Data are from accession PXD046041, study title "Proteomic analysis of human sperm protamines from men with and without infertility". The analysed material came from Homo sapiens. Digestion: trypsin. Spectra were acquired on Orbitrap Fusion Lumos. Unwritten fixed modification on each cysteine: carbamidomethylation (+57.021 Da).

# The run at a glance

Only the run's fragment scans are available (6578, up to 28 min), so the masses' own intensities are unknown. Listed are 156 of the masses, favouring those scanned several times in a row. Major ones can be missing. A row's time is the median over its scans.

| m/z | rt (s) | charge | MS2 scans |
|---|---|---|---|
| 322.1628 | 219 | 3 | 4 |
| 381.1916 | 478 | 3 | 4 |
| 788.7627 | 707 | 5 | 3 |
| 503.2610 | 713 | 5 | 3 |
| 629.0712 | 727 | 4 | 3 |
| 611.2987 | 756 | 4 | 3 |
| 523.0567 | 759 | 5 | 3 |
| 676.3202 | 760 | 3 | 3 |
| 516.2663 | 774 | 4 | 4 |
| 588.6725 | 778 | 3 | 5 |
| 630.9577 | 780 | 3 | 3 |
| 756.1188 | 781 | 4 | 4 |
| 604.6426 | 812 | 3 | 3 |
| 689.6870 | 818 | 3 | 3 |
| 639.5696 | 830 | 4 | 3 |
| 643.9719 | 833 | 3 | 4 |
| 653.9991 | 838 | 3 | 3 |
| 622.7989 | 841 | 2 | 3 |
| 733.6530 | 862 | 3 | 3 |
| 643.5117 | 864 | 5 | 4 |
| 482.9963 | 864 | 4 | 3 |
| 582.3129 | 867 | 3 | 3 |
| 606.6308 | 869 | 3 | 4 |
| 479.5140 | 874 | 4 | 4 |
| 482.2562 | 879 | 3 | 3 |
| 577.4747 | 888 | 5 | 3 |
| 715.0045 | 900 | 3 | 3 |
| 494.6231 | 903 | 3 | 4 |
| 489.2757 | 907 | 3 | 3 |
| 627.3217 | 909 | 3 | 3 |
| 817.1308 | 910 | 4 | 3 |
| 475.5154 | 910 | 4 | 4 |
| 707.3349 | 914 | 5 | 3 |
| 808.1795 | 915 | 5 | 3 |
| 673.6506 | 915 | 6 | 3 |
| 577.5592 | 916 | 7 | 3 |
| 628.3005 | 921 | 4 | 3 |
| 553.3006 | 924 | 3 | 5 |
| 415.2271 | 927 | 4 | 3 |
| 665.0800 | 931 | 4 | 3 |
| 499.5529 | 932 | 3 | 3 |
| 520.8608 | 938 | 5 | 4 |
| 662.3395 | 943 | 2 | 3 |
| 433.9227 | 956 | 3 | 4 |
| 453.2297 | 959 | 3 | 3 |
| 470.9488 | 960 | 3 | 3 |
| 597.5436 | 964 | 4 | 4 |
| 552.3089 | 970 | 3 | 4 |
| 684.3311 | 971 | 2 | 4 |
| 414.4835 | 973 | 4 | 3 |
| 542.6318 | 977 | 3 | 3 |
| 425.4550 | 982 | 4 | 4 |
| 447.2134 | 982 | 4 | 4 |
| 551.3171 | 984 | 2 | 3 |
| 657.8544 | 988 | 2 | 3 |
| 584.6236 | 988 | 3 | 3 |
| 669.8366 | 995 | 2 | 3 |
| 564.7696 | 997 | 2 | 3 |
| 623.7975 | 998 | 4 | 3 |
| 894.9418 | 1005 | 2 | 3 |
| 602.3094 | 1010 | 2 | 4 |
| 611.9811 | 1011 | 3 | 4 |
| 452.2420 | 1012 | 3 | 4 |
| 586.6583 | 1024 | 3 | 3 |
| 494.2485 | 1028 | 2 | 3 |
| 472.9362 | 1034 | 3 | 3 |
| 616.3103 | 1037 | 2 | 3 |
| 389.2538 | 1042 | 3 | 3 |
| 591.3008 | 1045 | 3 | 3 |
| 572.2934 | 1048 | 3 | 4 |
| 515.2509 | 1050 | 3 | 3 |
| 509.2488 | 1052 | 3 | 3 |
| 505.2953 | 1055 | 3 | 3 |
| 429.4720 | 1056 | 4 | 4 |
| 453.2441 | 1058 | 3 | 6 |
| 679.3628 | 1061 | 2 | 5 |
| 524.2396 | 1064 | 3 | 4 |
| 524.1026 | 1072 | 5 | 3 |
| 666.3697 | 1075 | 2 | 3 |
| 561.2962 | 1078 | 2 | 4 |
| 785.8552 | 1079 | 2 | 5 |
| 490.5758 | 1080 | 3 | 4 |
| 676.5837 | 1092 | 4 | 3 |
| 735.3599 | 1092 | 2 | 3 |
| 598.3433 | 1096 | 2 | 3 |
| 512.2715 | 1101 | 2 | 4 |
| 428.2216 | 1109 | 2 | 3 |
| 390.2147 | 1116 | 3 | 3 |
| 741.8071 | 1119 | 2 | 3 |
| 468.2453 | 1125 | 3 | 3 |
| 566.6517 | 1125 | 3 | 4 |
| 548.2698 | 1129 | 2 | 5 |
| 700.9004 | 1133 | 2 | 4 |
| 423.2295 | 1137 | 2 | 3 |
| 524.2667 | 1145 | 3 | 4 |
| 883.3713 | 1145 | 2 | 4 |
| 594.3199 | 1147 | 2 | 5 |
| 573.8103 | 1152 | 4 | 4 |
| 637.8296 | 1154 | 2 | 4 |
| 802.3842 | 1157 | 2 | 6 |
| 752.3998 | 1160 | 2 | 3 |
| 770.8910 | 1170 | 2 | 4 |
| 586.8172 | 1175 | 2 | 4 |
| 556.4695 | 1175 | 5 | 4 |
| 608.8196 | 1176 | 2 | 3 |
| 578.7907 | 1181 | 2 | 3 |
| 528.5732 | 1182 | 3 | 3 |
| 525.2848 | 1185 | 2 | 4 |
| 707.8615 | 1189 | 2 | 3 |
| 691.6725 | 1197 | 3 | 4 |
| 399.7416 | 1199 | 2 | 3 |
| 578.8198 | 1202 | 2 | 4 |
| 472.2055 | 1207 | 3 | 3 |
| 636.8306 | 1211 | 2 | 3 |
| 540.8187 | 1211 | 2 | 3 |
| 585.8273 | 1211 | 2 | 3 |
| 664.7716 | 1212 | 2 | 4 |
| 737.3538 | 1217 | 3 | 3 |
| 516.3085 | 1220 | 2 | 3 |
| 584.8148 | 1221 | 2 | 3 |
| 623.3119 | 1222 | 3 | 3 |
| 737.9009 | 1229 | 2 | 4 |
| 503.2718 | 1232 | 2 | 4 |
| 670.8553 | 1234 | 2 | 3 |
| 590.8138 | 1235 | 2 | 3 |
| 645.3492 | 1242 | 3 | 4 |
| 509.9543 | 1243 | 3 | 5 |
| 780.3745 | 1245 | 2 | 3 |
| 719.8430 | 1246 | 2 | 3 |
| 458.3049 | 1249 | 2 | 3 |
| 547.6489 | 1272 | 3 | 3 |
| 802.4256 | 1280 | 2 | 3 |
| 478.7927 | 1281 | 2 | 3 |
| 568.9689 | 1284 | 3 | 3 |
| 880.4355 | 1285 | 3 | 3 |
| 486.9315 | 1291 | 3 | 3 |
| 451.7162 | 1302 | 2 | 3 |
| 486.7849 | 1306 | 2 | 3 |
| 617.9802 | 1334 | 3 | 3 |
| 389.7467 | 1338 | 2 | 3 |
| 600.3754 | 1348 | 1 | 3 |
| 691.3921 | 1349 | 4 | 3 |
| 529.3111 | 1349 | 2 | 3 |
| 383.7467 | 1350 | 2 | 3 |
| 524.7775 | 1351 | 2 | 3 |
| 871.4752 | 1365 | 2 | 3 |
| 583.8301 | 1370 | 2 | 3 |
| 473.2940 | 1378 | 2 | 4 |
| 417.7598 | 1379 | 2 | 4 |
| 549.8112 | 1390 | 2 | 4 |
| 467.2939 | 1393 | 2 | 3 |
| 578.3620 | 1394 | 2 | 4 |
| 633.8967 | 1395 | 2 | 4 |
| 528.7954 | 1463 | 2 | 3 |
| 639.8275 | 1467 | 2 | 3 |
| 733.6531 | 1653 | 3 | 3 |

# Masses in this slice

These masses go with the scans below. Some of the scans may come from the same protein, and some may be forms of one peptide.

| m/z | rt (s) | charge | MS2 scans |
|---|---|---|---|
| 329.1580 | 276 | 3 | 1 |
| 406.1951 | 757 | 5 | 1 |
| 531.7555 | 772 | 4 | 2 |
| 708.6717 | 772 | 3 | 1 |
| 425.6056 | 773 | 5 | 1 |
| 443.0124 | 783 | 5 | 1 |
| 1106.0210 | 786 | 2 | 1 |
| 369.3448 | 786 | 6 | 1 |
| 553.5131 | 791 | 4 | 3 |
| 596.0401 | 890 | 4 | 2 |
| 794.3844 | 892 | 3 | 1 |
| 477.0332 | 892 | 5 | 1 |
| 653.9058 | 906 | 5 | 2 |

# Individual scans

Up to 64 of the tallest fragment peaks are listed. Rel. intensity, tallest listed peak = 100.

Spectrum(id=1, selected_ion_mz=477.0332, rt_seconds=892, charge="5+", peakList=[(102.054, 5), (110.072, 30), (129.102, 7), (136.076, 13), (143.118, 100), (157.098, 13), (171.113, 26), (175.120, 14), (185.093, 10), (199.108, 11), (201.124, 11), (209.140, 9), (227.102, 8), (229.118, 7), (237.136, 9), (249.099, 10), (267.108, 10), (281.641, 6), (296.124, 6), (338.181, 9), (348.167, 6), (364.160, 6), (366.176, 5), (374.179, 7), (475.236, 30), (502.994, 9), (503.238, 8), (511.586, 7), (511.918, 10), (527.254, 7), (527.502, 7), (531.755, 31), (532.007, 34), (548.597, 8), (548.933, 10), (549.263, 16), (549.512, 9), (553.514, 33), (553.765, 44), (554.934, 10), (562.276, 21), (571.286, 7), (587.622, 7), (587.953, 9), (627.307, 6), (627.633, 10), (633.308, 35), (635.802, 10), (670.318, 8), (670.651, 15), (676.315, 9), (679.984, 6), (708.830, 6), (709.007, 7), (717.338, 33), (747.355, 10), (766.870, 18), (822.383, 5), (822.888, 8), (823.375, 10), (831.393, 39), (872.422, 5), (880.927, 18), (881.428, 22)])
Fragment assignments:
175.120	y1
338.181	y2
475.236	y3
562.276	y4
281.641	y4^2
747.355	y6
374.179	y6^2
571.286	y9^2
635.802	y10^2
717.338	y11^2
766.870	y12^2
511.586	y12^3
831.393	y13^2
880.927	y14^2
587.622	y14^3
633.308	y15^3
676.315	y16^3
171.113	b2
708.830	y11-17^2
822.383	y13-18^2
822.888	y13-17^2
872.422	y14-17^2
143.118	a2
157.098	internal SP-28
185.093	internal SP
199.108	internal PE-28
201.124	internal LS
209.140	internal HV-28
227.102	internal PE
229.118	internal VE
237.136	internal HV
249.099	internal EH-18
267.108	internal EH
348.167	internal EHV-18
364.160	internal PEH
366.176	internal EHV
102.054	imm(E)
110.072	imm(H)
136.076	imm(Y)
511.918	y12^3 iso1
587.953	y14^3 iso1
881.428	y14^2 iso1
Putative peptide: GLSPEHVEVYERTHGQSHYR
Confidence: 99%
From: Protamine-2 (PRM2, P04554)

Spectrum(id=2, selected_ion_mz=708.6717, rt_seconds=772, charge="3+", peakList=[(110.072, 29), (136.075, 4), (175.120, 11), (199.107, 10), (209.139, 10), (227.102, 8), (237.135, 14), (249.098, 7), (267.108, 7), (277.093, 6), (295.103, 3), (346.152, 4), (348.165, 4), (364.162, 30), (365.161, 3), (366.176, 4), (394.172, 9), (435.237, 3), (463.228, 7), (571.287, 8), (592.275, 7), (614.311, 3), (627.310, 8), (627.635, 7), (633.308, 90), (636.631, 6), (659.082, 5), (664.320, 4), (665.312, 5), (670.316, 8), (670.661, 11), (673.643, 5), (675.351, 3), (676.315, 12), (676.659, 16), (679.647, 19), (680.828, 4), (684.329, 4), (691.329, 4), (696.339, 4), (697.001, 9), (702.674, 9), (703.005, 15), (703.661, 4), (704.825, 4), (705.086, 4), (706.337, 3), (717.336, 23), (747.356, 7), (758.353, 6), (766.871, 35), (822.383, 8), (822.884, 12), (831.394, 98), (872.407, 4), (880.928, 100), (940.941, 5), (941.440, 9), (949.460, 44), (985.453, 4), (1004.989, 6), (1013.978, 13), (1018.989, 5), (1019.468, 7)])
Compared with scan 1, this peptide measures about 257.14 Da lighter. Recurring here: scan 1's y1, y6, y9^2, y11^2, y12^2, y13^2, y14^2 and y15^3.
Fragment assignments:
175.120	y1
747.356	y6
985.453	y8
571.287	y9^2
717.336	y11^2
766.871	y12^2
831.394	y13^2
880.928	y14^2
949.460	y15^2
633.308	y15^3
1013.978	y16^2
227.102	b2
364.162	b3
463.228	b4
592.275	b5
691.329	b6
758.353	y12-17^2
822.383	y13-18^2
822.884	y13-17^2
872.407	y14-17^2
940.941	y15-17^2
1004.989	y16-18^2
346.152	b3-18
680.828	b11-17^2
199.107	a2
435.237	a4
702.674	parent-18^3
703.005	parent-17^3
209.139	internal HV-28
237.135	internal HV
249.098	internal EH-18
267.108	internal EH
348.165	internal EHV-18
366.176	internal EHV
110.072	imm(H)
136.075	imm(Y)
941.440	y15-17^2 iso1
Putative peptide: PEHVEVYERTHGQSHYR
Confidence: 99%
From: Protamine-2 (PRM2, P04554)

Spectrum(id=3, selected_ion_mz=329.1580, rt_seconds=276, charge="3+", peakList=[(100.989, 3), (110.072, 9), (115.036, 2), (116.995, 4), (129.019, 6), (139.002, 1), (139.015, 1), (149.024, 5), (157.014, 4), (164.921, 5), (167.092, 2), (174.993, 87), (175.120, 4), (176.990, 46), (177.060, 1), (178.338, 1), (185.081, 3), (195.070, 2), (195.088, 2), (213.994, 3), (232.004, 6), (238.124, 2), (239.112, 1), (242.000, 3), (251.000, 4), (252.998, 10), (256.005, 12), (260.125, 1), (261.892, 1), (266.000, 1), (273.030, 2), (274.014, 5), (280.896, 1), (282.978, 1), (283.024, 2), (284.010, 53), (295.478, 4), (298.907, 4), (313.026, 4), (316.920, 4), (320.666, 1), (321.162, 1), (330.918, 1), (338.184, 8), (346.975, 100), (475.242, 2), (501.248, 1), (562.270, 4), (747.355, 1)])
Relative to scan 1, the neutral mass is about 1395.68 Da lighter. Shared peaks include that scan's y1, y2, y3, y4 and y6.
Fragment assignments:
175.120	y1
338.184	y2
475.242	y3
238.124	y3^2
562.270	y4
747.355	y6
295.478	y7^3
239.112	b2
110.072	imm(H)
Putative peptide: THGQSHYR
Confidence: 90%
From: Protamine-2 (PRM2, P04554)

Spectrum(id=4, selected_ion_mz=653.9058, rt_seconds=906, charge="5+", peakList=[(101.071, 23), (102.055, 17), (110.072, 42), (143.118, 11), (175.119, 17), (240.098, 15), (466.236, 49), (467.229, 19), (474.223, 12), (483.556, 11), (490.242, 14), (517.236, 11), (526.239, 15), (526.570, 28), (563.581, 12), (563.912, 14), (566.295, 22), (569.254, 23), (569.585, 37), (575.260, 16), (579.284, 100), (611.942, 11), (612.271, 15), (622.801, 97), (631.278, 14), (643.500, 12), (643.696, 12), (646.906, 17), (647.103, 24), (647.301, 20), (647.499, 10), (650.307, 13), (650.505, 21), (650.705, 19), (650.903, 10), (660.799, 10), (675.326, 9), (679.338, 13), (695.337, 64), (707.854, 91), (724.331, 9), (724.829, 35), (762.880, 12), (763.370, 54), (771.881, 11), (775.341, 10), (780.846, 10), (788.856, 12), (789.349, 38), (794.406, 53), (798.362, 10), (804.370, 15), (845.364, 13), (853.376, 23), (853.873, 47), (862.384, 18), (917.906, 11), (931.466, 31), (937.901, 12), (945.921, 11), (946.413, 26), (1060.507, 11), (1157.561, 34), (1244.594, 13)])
Fragment assignments:
175.119	y1
467.229	y3
566.295	y4
695.337	y5
794.406	y6
931.466	y7
466.236	y7^2
1060.507	y8
1157.561	y9
579.284	y9^2
1244.594	y10
622.801	y10^2
679.338	y11^2
707.854	y12^2
771.881	y13^2
862.384	b15^2
575.260	b15^3
762.880	y13-18^2
763.370	y13-17^2
240.098	b2-17
490.242	b4-17
675.326	b6-17
804.370	b7-17
660.799	b12-17^2
724.331	b13-18^2
724.829	b13-17^2
788.856	b14-18^2
789.349	b14-17^2
853.376	b15-18^2
853.873	b15-17^2
917.906	b16-17^2
945.921	b17-18^2
946.413	b17-17^2
101.071	a1
650.307	parent-18^5
650.505	parent-17^5
102.055	imm(E)
110.072	imm(H)
650.705	parent-17^5 iso1
650.903	parent-17^5 iso2
Putative peptide: QQLHGQEQGHHGQEEQGLSPEHVEVYER
Confidence: 90%
From: Protamine-2 (PRM2, P04554)

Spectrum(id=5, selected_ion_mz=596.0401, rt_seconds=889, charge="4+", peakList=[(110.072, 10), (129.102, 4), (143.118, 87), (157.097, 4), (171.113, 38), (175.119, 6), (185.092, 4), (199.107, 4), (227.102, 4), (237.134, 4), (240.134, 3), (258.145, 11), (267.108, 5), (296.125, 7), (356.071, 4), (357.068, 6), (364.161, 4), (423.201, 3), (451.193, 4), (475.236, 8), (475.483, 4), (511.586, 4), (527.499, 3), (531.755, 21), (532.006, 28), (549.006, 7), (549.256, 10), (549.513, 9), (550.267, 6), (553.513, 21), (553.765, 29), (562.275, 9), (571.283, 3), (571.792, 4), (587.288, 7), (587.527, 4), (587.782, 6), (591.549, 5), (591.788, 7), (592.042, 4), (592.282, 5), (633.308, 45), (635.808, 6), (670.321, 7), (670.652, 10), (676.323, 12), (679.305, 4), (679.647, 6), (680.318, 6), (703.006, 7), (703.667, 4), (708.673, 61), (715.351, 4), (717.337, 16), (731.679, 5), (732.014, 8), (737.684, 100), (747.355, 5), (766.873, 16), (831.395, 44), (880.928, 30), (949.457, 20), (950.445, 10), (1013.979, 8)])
The same neutral mass as scan 1, at another charge and at about the same time. Shared peaks include that scan's y10^2, y11^2, y12^2, y12^3, y13^2, y14^2, y15^3 and y16^3.
Fragment assignments:
175.119	y1
562.275	y4
747.355	y6
571.283	y9^2
635.808	y10^2
717.337	y11^2
766.873	y12^2
511.586	y12^3
831.395	y13^2
880.928	y14^2
949.457	y15^2
633.308	y15^3
1013.979	y16^2
676.323	y16^3
708.673	y17^3
531.755	y17^4
737.684	y18^3
553.513	y18^4
171.113	b2
258.145	b3
240.134	b3-18
143.118	a2
591.788	parent-17^4
157.097	internal SP-28
185.092	internal SP
199.107	internal PE-28
227.102	internal PE
237.134	internal HV
267.108	internal EH
364.161	internal PEH
451.193	internal SPEH
550.267	internal YERT
110.072	imm(H)
532.006	y17^4 iso1
553.765	y18^4 iso1
592.042	parent-17^4 iso1
Putative peptide: GLSPEHVEVYERTHGQSHYR
Confidence: 99%
From: Protamine-2 (PRM2, P04554)

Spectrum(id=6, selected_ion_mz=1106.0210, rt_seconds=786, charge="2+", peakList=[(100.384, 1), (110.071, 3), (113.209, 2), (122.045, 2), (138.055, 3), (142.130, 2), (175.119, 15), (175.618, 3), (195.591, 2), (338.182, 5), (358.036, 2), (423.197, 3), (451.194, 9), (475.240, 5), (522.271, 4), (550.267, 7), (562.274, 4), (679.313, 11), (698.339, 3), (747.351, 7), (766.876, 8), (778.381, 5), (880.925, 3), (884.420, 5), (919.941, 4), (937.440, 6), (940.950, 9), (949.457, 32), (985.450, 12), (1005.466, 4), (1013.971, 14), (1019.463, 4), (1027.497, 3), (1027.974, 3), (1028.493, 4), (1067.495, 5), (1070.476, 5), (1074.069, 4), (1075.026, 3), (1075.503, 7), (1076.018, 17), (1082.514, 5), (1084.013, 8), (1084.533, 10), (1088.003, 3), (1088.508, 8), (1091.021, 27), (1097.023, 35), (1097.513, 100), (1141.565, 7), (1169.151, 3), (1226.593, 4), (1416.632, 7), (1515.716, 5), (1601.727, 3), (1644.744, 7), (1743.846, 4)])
Against scan 2, the neutral mass is about 87.03 Da heavier. Recurring here: that scan's y1, y6, y8, y12^2, y14^2, y15^2 and y16^2. Moved by the same mass: that scan's b3 to 451.194 (b4 here), b4 to 550.267 (b5 here), b5 to 679.313 (b6 here), b6 to 778.381 (b7 here).
Fragment assignments:
175.119	y1
338.182	y2
475.240	y3
562.274	y4
747.351	y6
884.420	y7
985.450	y8
1141.565	y9
766.876	y12^2
880.925	y14^2
949.457	y15^2
1013.971	y16^2
451.194	b4
550.267	b5
679.313	b6
778.381	b7
1070.476	b9
1226.593	b10
937.440	b16^2
1416.632	y11-17
1515.716	y12-17
1644.744	y13-17
1743.846	y14-17
940.950	y15-17^2
1005.466	y16-17^2
423.197	a4
522.271	a5
1097.023	parent-18^2
1097.513	parent-17^2
110.071	imm(H)
Putative peptide: SPEHVEVYERTHGQSHYR
Confidence: 99%
From: Protamine-2 (PRM2, P04554)

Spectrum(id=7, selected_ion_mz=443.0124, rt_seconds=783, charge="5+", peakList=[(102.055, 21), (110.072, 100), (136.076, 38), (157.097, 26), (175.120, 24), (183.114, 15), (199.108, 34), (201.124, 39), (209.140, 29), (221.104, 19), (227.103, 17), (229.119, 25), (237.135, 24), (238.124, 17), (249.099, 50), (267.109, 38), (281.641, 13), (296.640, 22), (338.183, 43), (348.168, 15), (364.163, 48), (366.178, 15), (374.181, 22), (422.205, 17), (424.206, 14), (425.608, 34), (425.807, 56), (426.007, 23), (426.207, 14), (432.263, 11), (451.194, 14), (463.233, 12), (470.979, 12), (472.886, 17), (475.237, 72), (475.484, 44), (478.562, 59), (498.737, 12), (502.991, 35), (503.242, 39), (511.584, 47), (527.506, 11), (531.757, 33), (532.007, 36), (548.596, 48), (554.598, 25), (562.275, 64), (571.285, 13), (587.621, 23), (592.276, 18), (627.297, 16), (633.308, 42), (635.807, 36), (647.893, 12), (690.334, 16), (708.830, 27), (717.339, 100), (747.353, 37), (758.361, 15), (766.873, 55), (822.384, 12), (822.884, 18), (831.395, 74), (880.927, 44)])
The same neutral mass as scan 6, in a different charge state and at about the same time. Recurring here: scan 6's b4, y1, y2, y4, y6, y12^2 and y14^2.
Fragment assignments:
175.120	y1
338.183	y2
238.124	y3^2
562.275	y4
281.641	y4^2
690.334	y5
747.353	y6
374.181	y6^2
571.285	y9^2
635.807	y10^2
424.206	y10^3
717.339	y11^2
478.562	y11^3
766.873	y12^2
511.584	y12^3
831.395	y13^2
554.598	y13^3
880.927	y14^2
587.621	y14^3
633.308	y15^3
425.608	y17^5
451.194	b4
627.297	y10-17^2
708.830	y11-17^2
758.361	y12-17^2
822.384	y13-18^2
822.884	y13-17^2
157.097	a2
199.108	internal PE-28
201.124	internal VE-28
209.140	internal HV-28
227.103	internal PE
229.119	internal VE
237.135	internal HV
249.099	internal EH-18
267.109	internal EH
348.168	internal EHV-18
364.163	internal PEH
366.178	internal EHV
463.233	internal PEHV
592.276	internal PEHVE
102.055	imm(E)
110.072	imm(H)
136.076	imm(Y)
425.807	y17^5 iso1
426.007	y17^5 iso2
426.207	y17^5 iso3
Putative peptide: SPEHVEVYERTHGQSHYR
Confidence: 99%
From: Protamine-2 (PRM2, P04554)

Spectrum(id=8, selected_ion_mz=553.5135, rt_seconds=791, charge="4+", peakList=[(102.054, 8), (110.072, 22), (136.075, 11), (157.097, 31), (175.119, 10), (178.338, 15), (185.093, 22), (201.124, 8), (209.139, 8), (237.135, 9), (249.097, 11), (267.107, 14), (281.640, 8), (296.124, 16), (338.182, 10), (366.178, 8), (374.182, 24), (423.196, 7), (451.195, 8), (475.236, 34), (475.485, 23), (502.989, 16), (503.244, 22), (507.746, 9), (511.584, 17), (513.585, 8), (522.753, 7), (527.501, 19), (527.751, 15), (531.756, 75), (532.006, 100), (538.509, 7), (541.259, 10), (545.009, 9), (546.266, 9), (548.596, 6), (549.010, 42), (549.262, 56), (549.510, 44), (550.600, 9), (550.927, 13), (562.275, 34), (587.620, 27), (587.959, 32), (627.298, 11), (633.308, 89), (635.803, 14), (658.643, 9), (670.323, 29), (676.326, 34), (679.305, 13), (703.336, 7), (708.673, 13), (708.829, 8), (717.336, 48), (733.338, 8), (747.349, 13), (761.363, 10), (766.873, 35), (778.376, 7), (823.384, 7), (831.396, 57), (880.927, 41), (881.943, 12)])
The same neutral mass as scan 7, at another charge and at about the same time. Shared peaks include scan 7's y10^2, y11^2, y12^2, y12^3, y13^2, y14^2, y14^3 and y15^3.
Fragment assignments:
175.119	y1
338.182	y2
475.236	y3
562.275	y4
281.640	y4^2
747.349	y6
374.182	y6^2
635.803	y10^2
717.336	y11^2
766.873	y12^2
511.584	y12^3
831.396	y13^2
880.927	y14^2
587.620	y14^3
633.308	y15^3
676.326	y16^3
708.673	y17^3
531.756	y17^4
185.093	b2
451.195	b4
679.305	b6
778.376	b7
761.363	b13^2
550.600	b14^3
627.298	y10-17^2
708.829	y11-17^2
296.124	b3-18
157.097	a2
423.196	a4
549.010	parent-18^4
549.262	parent-17^4
209.139	internal HV-28
237.135	internal HV
249.097	internal EH-18
267.107	internal EH
366.178	internal EHV
102.054	imm(E)
110.072	imm(H)
136.075	imm(Y)
532.006	y17^4 iso1
549.510	parent-17^4 iso1
587.959	y14^3 iso1
Putative peptide: SPEHVEVYERTHGQSHYR
Confidence: 99%
From: Protamine-2 (PRM2, P04554)

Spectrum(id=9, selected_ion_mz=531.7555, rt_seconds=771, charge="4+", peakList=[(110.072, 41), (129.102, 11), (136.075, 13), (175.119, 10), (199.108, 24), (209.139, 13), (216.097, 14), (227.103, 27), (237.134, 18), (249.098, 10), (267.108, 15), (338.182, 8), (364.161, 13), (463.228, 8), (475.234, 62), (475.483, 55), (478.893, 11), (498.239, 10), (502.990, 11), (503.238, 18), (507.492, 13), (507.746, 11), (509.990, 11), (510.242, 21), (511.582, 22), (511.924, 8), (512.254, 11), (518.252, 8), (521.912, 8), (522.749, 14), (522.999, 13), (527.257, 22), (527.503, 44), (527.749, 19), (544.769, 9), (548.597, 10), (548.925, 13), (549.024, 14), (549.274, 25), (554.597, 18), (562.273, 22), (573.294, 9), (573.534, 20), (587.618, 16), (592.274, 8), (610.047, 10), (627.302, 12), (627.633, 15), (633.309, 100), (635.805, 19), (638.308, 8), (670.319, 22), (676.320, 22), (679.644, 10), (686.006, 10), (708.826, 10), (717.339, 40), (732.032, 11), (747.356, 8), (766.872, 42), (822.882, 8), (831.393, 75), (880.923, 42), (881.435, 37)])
The same neutral mass as scan 2, in a different charge state and at about the same time. Recurring here: that scan's b5, y1, y6, y11^2, y12^2, y13^2, y14^2 and y15^3.
Fragment assignments:
175.119	y1
338.182	y2
475.234	y3
562.273	y4
747.356	y6
635.805	y10^2
717.339	y11^2
766.872	y12^2
511.582	y12^3
831.393	y13^2
554.597	y13^3
880.923	y14^2
587.618	y14^3
633.309	y15^3
676.320	y16^3
507.492	y16^4
227.103	b2
364.161	b3
463.228	b4
592.274	b5
478.893	b12^3
627.302	y10-17^2
822.882	y13-17^2
708.826	b12-18^2
199.108	a2
527.257	parent-18^4
527.503	parent-17^4
209.139	internal HV-28
216.097	internal QS
237.134	internal HV
249.098	internal EH-18
267.108	internal EH
110.072	imm(H)
136.075	imm(Y)
507.746	y16^4 iso1
527.749	parent-17^4 iso1
Putative peptide: PEHVEVYERTHGQSHYR
Confidence: 99%
From: Protamine-2 (PRM2, P04554)

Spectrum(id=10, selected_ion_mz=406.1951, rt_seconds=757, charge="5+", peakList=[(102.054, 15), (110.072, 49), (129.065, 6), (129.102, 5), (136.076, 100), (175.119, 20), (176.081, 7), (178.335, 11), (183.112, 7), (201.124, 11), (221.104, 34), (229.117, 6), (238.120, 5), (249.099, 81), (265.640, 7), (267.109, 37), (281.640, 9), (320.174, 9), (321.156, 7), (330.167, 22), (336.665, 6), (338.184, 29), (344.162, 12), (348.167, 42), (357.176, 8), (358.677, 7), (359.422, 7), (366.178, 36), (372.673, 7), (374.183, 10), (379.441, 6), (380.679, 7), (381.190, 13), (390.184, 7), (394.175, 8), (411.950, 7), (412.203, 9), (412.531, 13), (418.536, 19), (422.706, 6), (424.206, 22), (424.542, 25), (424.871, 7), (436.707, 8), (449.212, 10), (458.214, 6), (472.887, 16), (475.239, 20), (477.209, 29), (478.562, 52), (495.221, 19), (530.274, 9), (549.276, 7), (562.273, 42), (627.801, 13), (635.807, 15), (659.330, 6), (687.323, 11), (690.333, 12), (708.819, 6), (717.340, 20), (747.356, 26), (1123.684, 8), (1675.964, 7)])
Relative to scan 9, this peptide measures about 97.05 Da lighter. The peaks in common include that scan's y1, y2, y3, y4, y6, y10^2 and y11^2. Moved by the same mass: that scan's b3 to 267.109 (b2 here), b4 to 366.178 (b3 here), b5 to 495.221 (b4 here).
Fragment assignments:
175.119	y1
338.184	y2
475.239	y3
562.273	y4
281.640	y4^2
690.333	y5
747.356	y6
374.183	y6^2
381.190	y9^3
635.807	y10^2
424.206	y10^3
717.340	y11^2
478.562	y11^3
267.109	b2
366.178	b3
495.221	b4
348.167	b8^3
320.174	y2-18
321.156	y2-17
458.214	y3-17
336.665	y5-18^2
708.819	y11-17^2
249.099	b2-18
477.209	b4-18
102.054	a1
201.124	internal VE-28
229.117	internal VE
449.212	internal YER
110.072	imm(H)
136.076	imm(Y)
424.542	y10^3 iso1
Putative peptide: EHVEVYERTHGQSHYR
Confidence: 99%
From: Protamine-2 (PRM2, P04554)

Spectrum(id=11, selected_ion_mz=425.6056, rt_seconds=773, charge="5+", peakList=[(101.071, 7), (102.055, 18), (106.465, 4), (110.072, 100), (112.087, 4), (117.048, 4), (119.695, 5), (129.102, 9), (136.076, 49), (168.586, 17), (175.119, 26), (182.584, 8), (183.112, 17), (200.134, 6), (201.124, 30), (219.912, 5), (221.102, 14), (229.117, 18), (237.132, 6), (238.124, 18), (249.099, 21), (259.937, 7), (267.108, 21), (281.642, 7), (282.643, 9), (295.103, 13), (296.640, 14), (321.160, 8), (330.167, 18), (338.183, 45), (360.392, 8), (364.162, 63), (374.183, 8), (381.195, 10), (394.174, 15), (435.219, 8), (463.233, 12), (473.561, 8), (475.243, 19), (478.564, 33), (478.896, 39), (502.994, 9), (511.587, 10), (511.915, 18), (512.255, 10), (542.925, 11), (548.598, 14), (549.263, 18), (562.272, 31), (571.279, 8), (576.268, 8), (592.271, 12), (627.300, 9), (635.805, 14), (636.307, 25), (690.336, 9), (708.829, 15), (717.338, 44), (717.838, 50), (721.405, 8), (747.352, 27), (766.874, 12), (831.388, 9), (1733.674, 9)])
Same neutral mass as scan 9, in a different charge state and at about the same time. The peaks in common include that scan's y3, y4, y6, y10^2, y11^2, y12^2, y12^3 and y13^2.
Fragment assignments:
175.119	y1
338.183	y2
475.243	y3
238.124	y3^2
562.272	y4
281.642	y4^2
690.336	y5
747.352	y6
374.183	y6^2
571.279	y9^2
381.195	y9^3
635.805	y10^2
717.338	y11^2
478.564	y11^3
766.874	y12^2
511.587	y12^3
831.388	y13^2
364.162	b3
182.584	b3^2
463.233	b4
592.271	b5
296.640	b5^2
717.838	b12^2
478.896	b12^3
321.160	y2-17
627.300	y10-17^2
708.829	b12-18^2
201.124	internal VE-28
229.117	internal VE
237.132	internal HV
249.099	internal EH-18
267.108	internal EH
101.071	imm(Q)
102.055	imm(E)
110.072	imm(H)
112.087	imm(R-17)
136.076	imm(Y)
Putative peptide: PEHVEVYERTHGQSHYR
Confidence: 99%
From: Protamine-2 (PRM2, P04554)

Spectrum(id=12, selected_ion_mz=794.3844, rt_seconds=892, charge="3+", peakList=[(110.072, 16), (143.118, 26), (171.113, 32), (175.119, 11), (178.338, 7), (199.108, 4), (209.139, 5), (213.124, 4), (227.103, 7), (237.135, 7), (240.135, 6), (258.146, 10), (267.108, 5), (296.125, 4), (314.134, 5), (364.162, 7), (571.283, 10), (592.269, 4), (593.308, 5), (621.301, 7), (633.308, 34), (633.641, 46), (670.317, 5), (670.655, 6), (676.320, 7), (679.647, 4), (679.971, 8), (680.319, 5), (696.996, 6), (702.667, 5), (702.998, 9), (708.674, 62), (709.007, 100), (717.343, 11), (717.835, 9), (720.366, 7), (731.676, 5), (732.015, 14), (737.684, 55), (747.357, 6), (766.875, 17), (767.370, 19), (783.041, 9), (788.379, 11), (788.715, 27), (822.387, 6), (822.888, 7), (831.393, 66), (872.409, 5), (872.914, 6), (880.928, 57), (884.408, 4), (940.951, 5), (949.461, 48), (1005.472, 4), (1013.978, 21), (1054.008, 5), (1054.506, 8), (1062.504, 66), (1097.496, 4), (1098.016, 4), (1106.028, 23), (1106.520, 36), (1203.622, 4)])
The same neutral mass as scan 5, at another charge and at about the same time. Shared peaks include that scan's y11^2, y12^2, y13^2, y14^2, y15^2, y16^2, y17^3 and y18^3.
Fragment assignments:
175.119	y1
747.357	y6
884.408	y7
571.283	y9^2
717.343	y11^2
766.875	y12^2
831.393	y13^2
880.928	y14^2
949.461	y15^2
1013.978	y16^2
1062.504	y17^2
708.674	y17^3
1106.028	y18^2
737.684	y18^3
171.113	b2
258.146	b3
621.301	b6
720.366	b7
822.387	y13-18^2
822.888	y13-17^2
872.409	y14-17^2
940.951	y15-17^2
1005.472	y16-17^2
1054.008	y17-17^2
1097.496	y18-17^2
240.135	b3-18
143.118	a2
593.308	a6
788.379	parent-18^3
788.715	parent-17^3
199.108	internal PE-28
209.139	internal HV-28
227.103	internal PE
237.135	internal HV
267.108	internal EH
296.125	internal SPE-18
314.134	internal SPE
364.162	internal PEH
110.072	imm(H)
709.007	y17^3 iso1
767.370	y12^2 iso1
872.914	y14-17^2 iso1
1054.506	y17-17^2 iso1
1106.520	y18^2 iso1
Putative peptide: GLSPEHVEVYERTHGQSHYR
Confidence: 99%
From: Protamine-2 (PRM2, P04554)

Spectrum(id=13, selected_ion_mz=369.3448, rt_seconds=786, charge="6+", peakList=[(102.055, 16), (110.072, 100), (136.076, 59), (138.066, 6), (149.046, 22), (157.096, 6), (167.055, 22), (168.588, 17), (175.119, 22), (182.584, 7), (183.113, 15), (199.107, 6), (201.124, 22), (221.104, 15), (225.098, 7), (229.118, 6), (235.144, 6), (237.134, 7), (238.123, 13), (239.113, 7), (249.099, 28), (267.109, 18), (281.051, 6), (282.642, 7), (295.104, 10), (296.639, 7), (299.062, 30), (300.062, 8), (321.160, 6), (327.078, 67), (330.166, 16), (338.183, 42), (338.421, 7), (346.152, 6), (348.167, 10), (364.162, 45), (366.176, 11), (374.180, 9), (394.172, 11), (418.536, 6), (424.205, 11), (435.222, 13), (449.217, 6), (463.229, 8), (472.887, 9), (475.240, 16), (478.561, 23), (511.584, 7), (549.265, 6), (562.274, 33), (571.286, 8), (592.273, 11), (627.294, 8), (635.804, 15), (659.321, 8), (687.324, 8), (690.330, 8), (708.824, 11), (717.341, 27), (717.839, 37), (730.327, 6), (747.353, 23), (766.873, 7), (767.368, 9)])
The same neutral mass as scan 8, in a different charge state and at about the same time. The peaks in common include scan 8's y3, y4, y6, y6^2, y10^2, y11^2, y12^2 and y12^3.
Fragment assignments:
175.119	y1
338.183	y2
475.240	y3
238.123	y3^2
562.274	y4
690.330	y5
747.353	y6
374.180	y6^2
571.286	y9^2
635.804	y10^2
424.205	y10^3
717.341	y11^2
478.561	y11^3
766.873	y12^2
511.584	y12^3
321.160	y2-17
730.327	y6-17
627.294	y10-17^2
708.824	y11-17^2
157.096	a2
201.124	internal VE-28
221.104	internal TH-18
225.098	internal SH
229.118	internal VE
237.134	internal HV
239.113	internal TH
249.099	internal EH-18
267.109	internal EH
346.152	internal PEH-18
348.167	internal EHV-18
364.162	internal PEH
366.176	internal EHV
449.217	internal YER
463.229	internal PEHV
592.273	internal PEHVE
102.055	imm(E)
110.072	imm(H)
136.076	imm(Y)
717.839	y11^2 iso1
767.368	y12^2 iso1
Putative peptide: SPEHVEVYERTHGQSHYR
Confidence: 99%
From: Protamine-2 (PRM2, P04554)

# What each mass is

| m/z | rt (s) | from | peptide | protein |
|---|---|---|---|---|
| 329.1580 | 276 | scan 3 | THGQSHYR | PRM2 |
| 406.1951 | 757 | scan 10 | EHVEVYERTHGQSHYR | PRM2 |
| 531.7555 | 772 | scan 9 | PEHVEVYERTHGQSHYR | PRM2 |
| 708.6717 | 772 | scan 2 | PEHVEVYERTHGQSHYR | PRM2 |
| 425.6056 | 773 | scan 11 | PEHVEVYERTHGQSHYR | PRM2 |
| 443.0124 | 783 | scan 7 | SPEHVEVYERTHGQSHYR | PRM2 |
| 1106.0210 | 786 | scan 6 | SPEHVEVYERTHGQSHYR | PRM2 |
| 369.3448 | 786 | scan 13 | SPEHVEVYERTHGQSHYR | PRM2 |
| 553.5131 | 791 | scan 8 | SPEHVEVYERTHGQSHYR | PRM2 |
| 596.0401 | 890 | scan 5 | GLSPEHVEVYERTHGQSHYR | PRM2 |
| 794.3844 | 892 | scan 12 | GLSPEHVEVYERTHGQSHYR | PRM2 |
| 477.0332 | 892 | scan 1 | GLSPEHVEVYERTHGQSHYR | PRM2 |
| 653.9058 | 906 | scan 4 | QQLHGQEQGHHGQEEQGLSPEHVEVYER | PRM2 |

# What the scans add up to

- Scans 1, 2, 3, 4, 5, 6, 7, 8, 9, 10, 11, 12 and 13: 6 peptides of Protamine-2 (PRM2, P04554). These scans cover residues 19-54 of its 102 residues.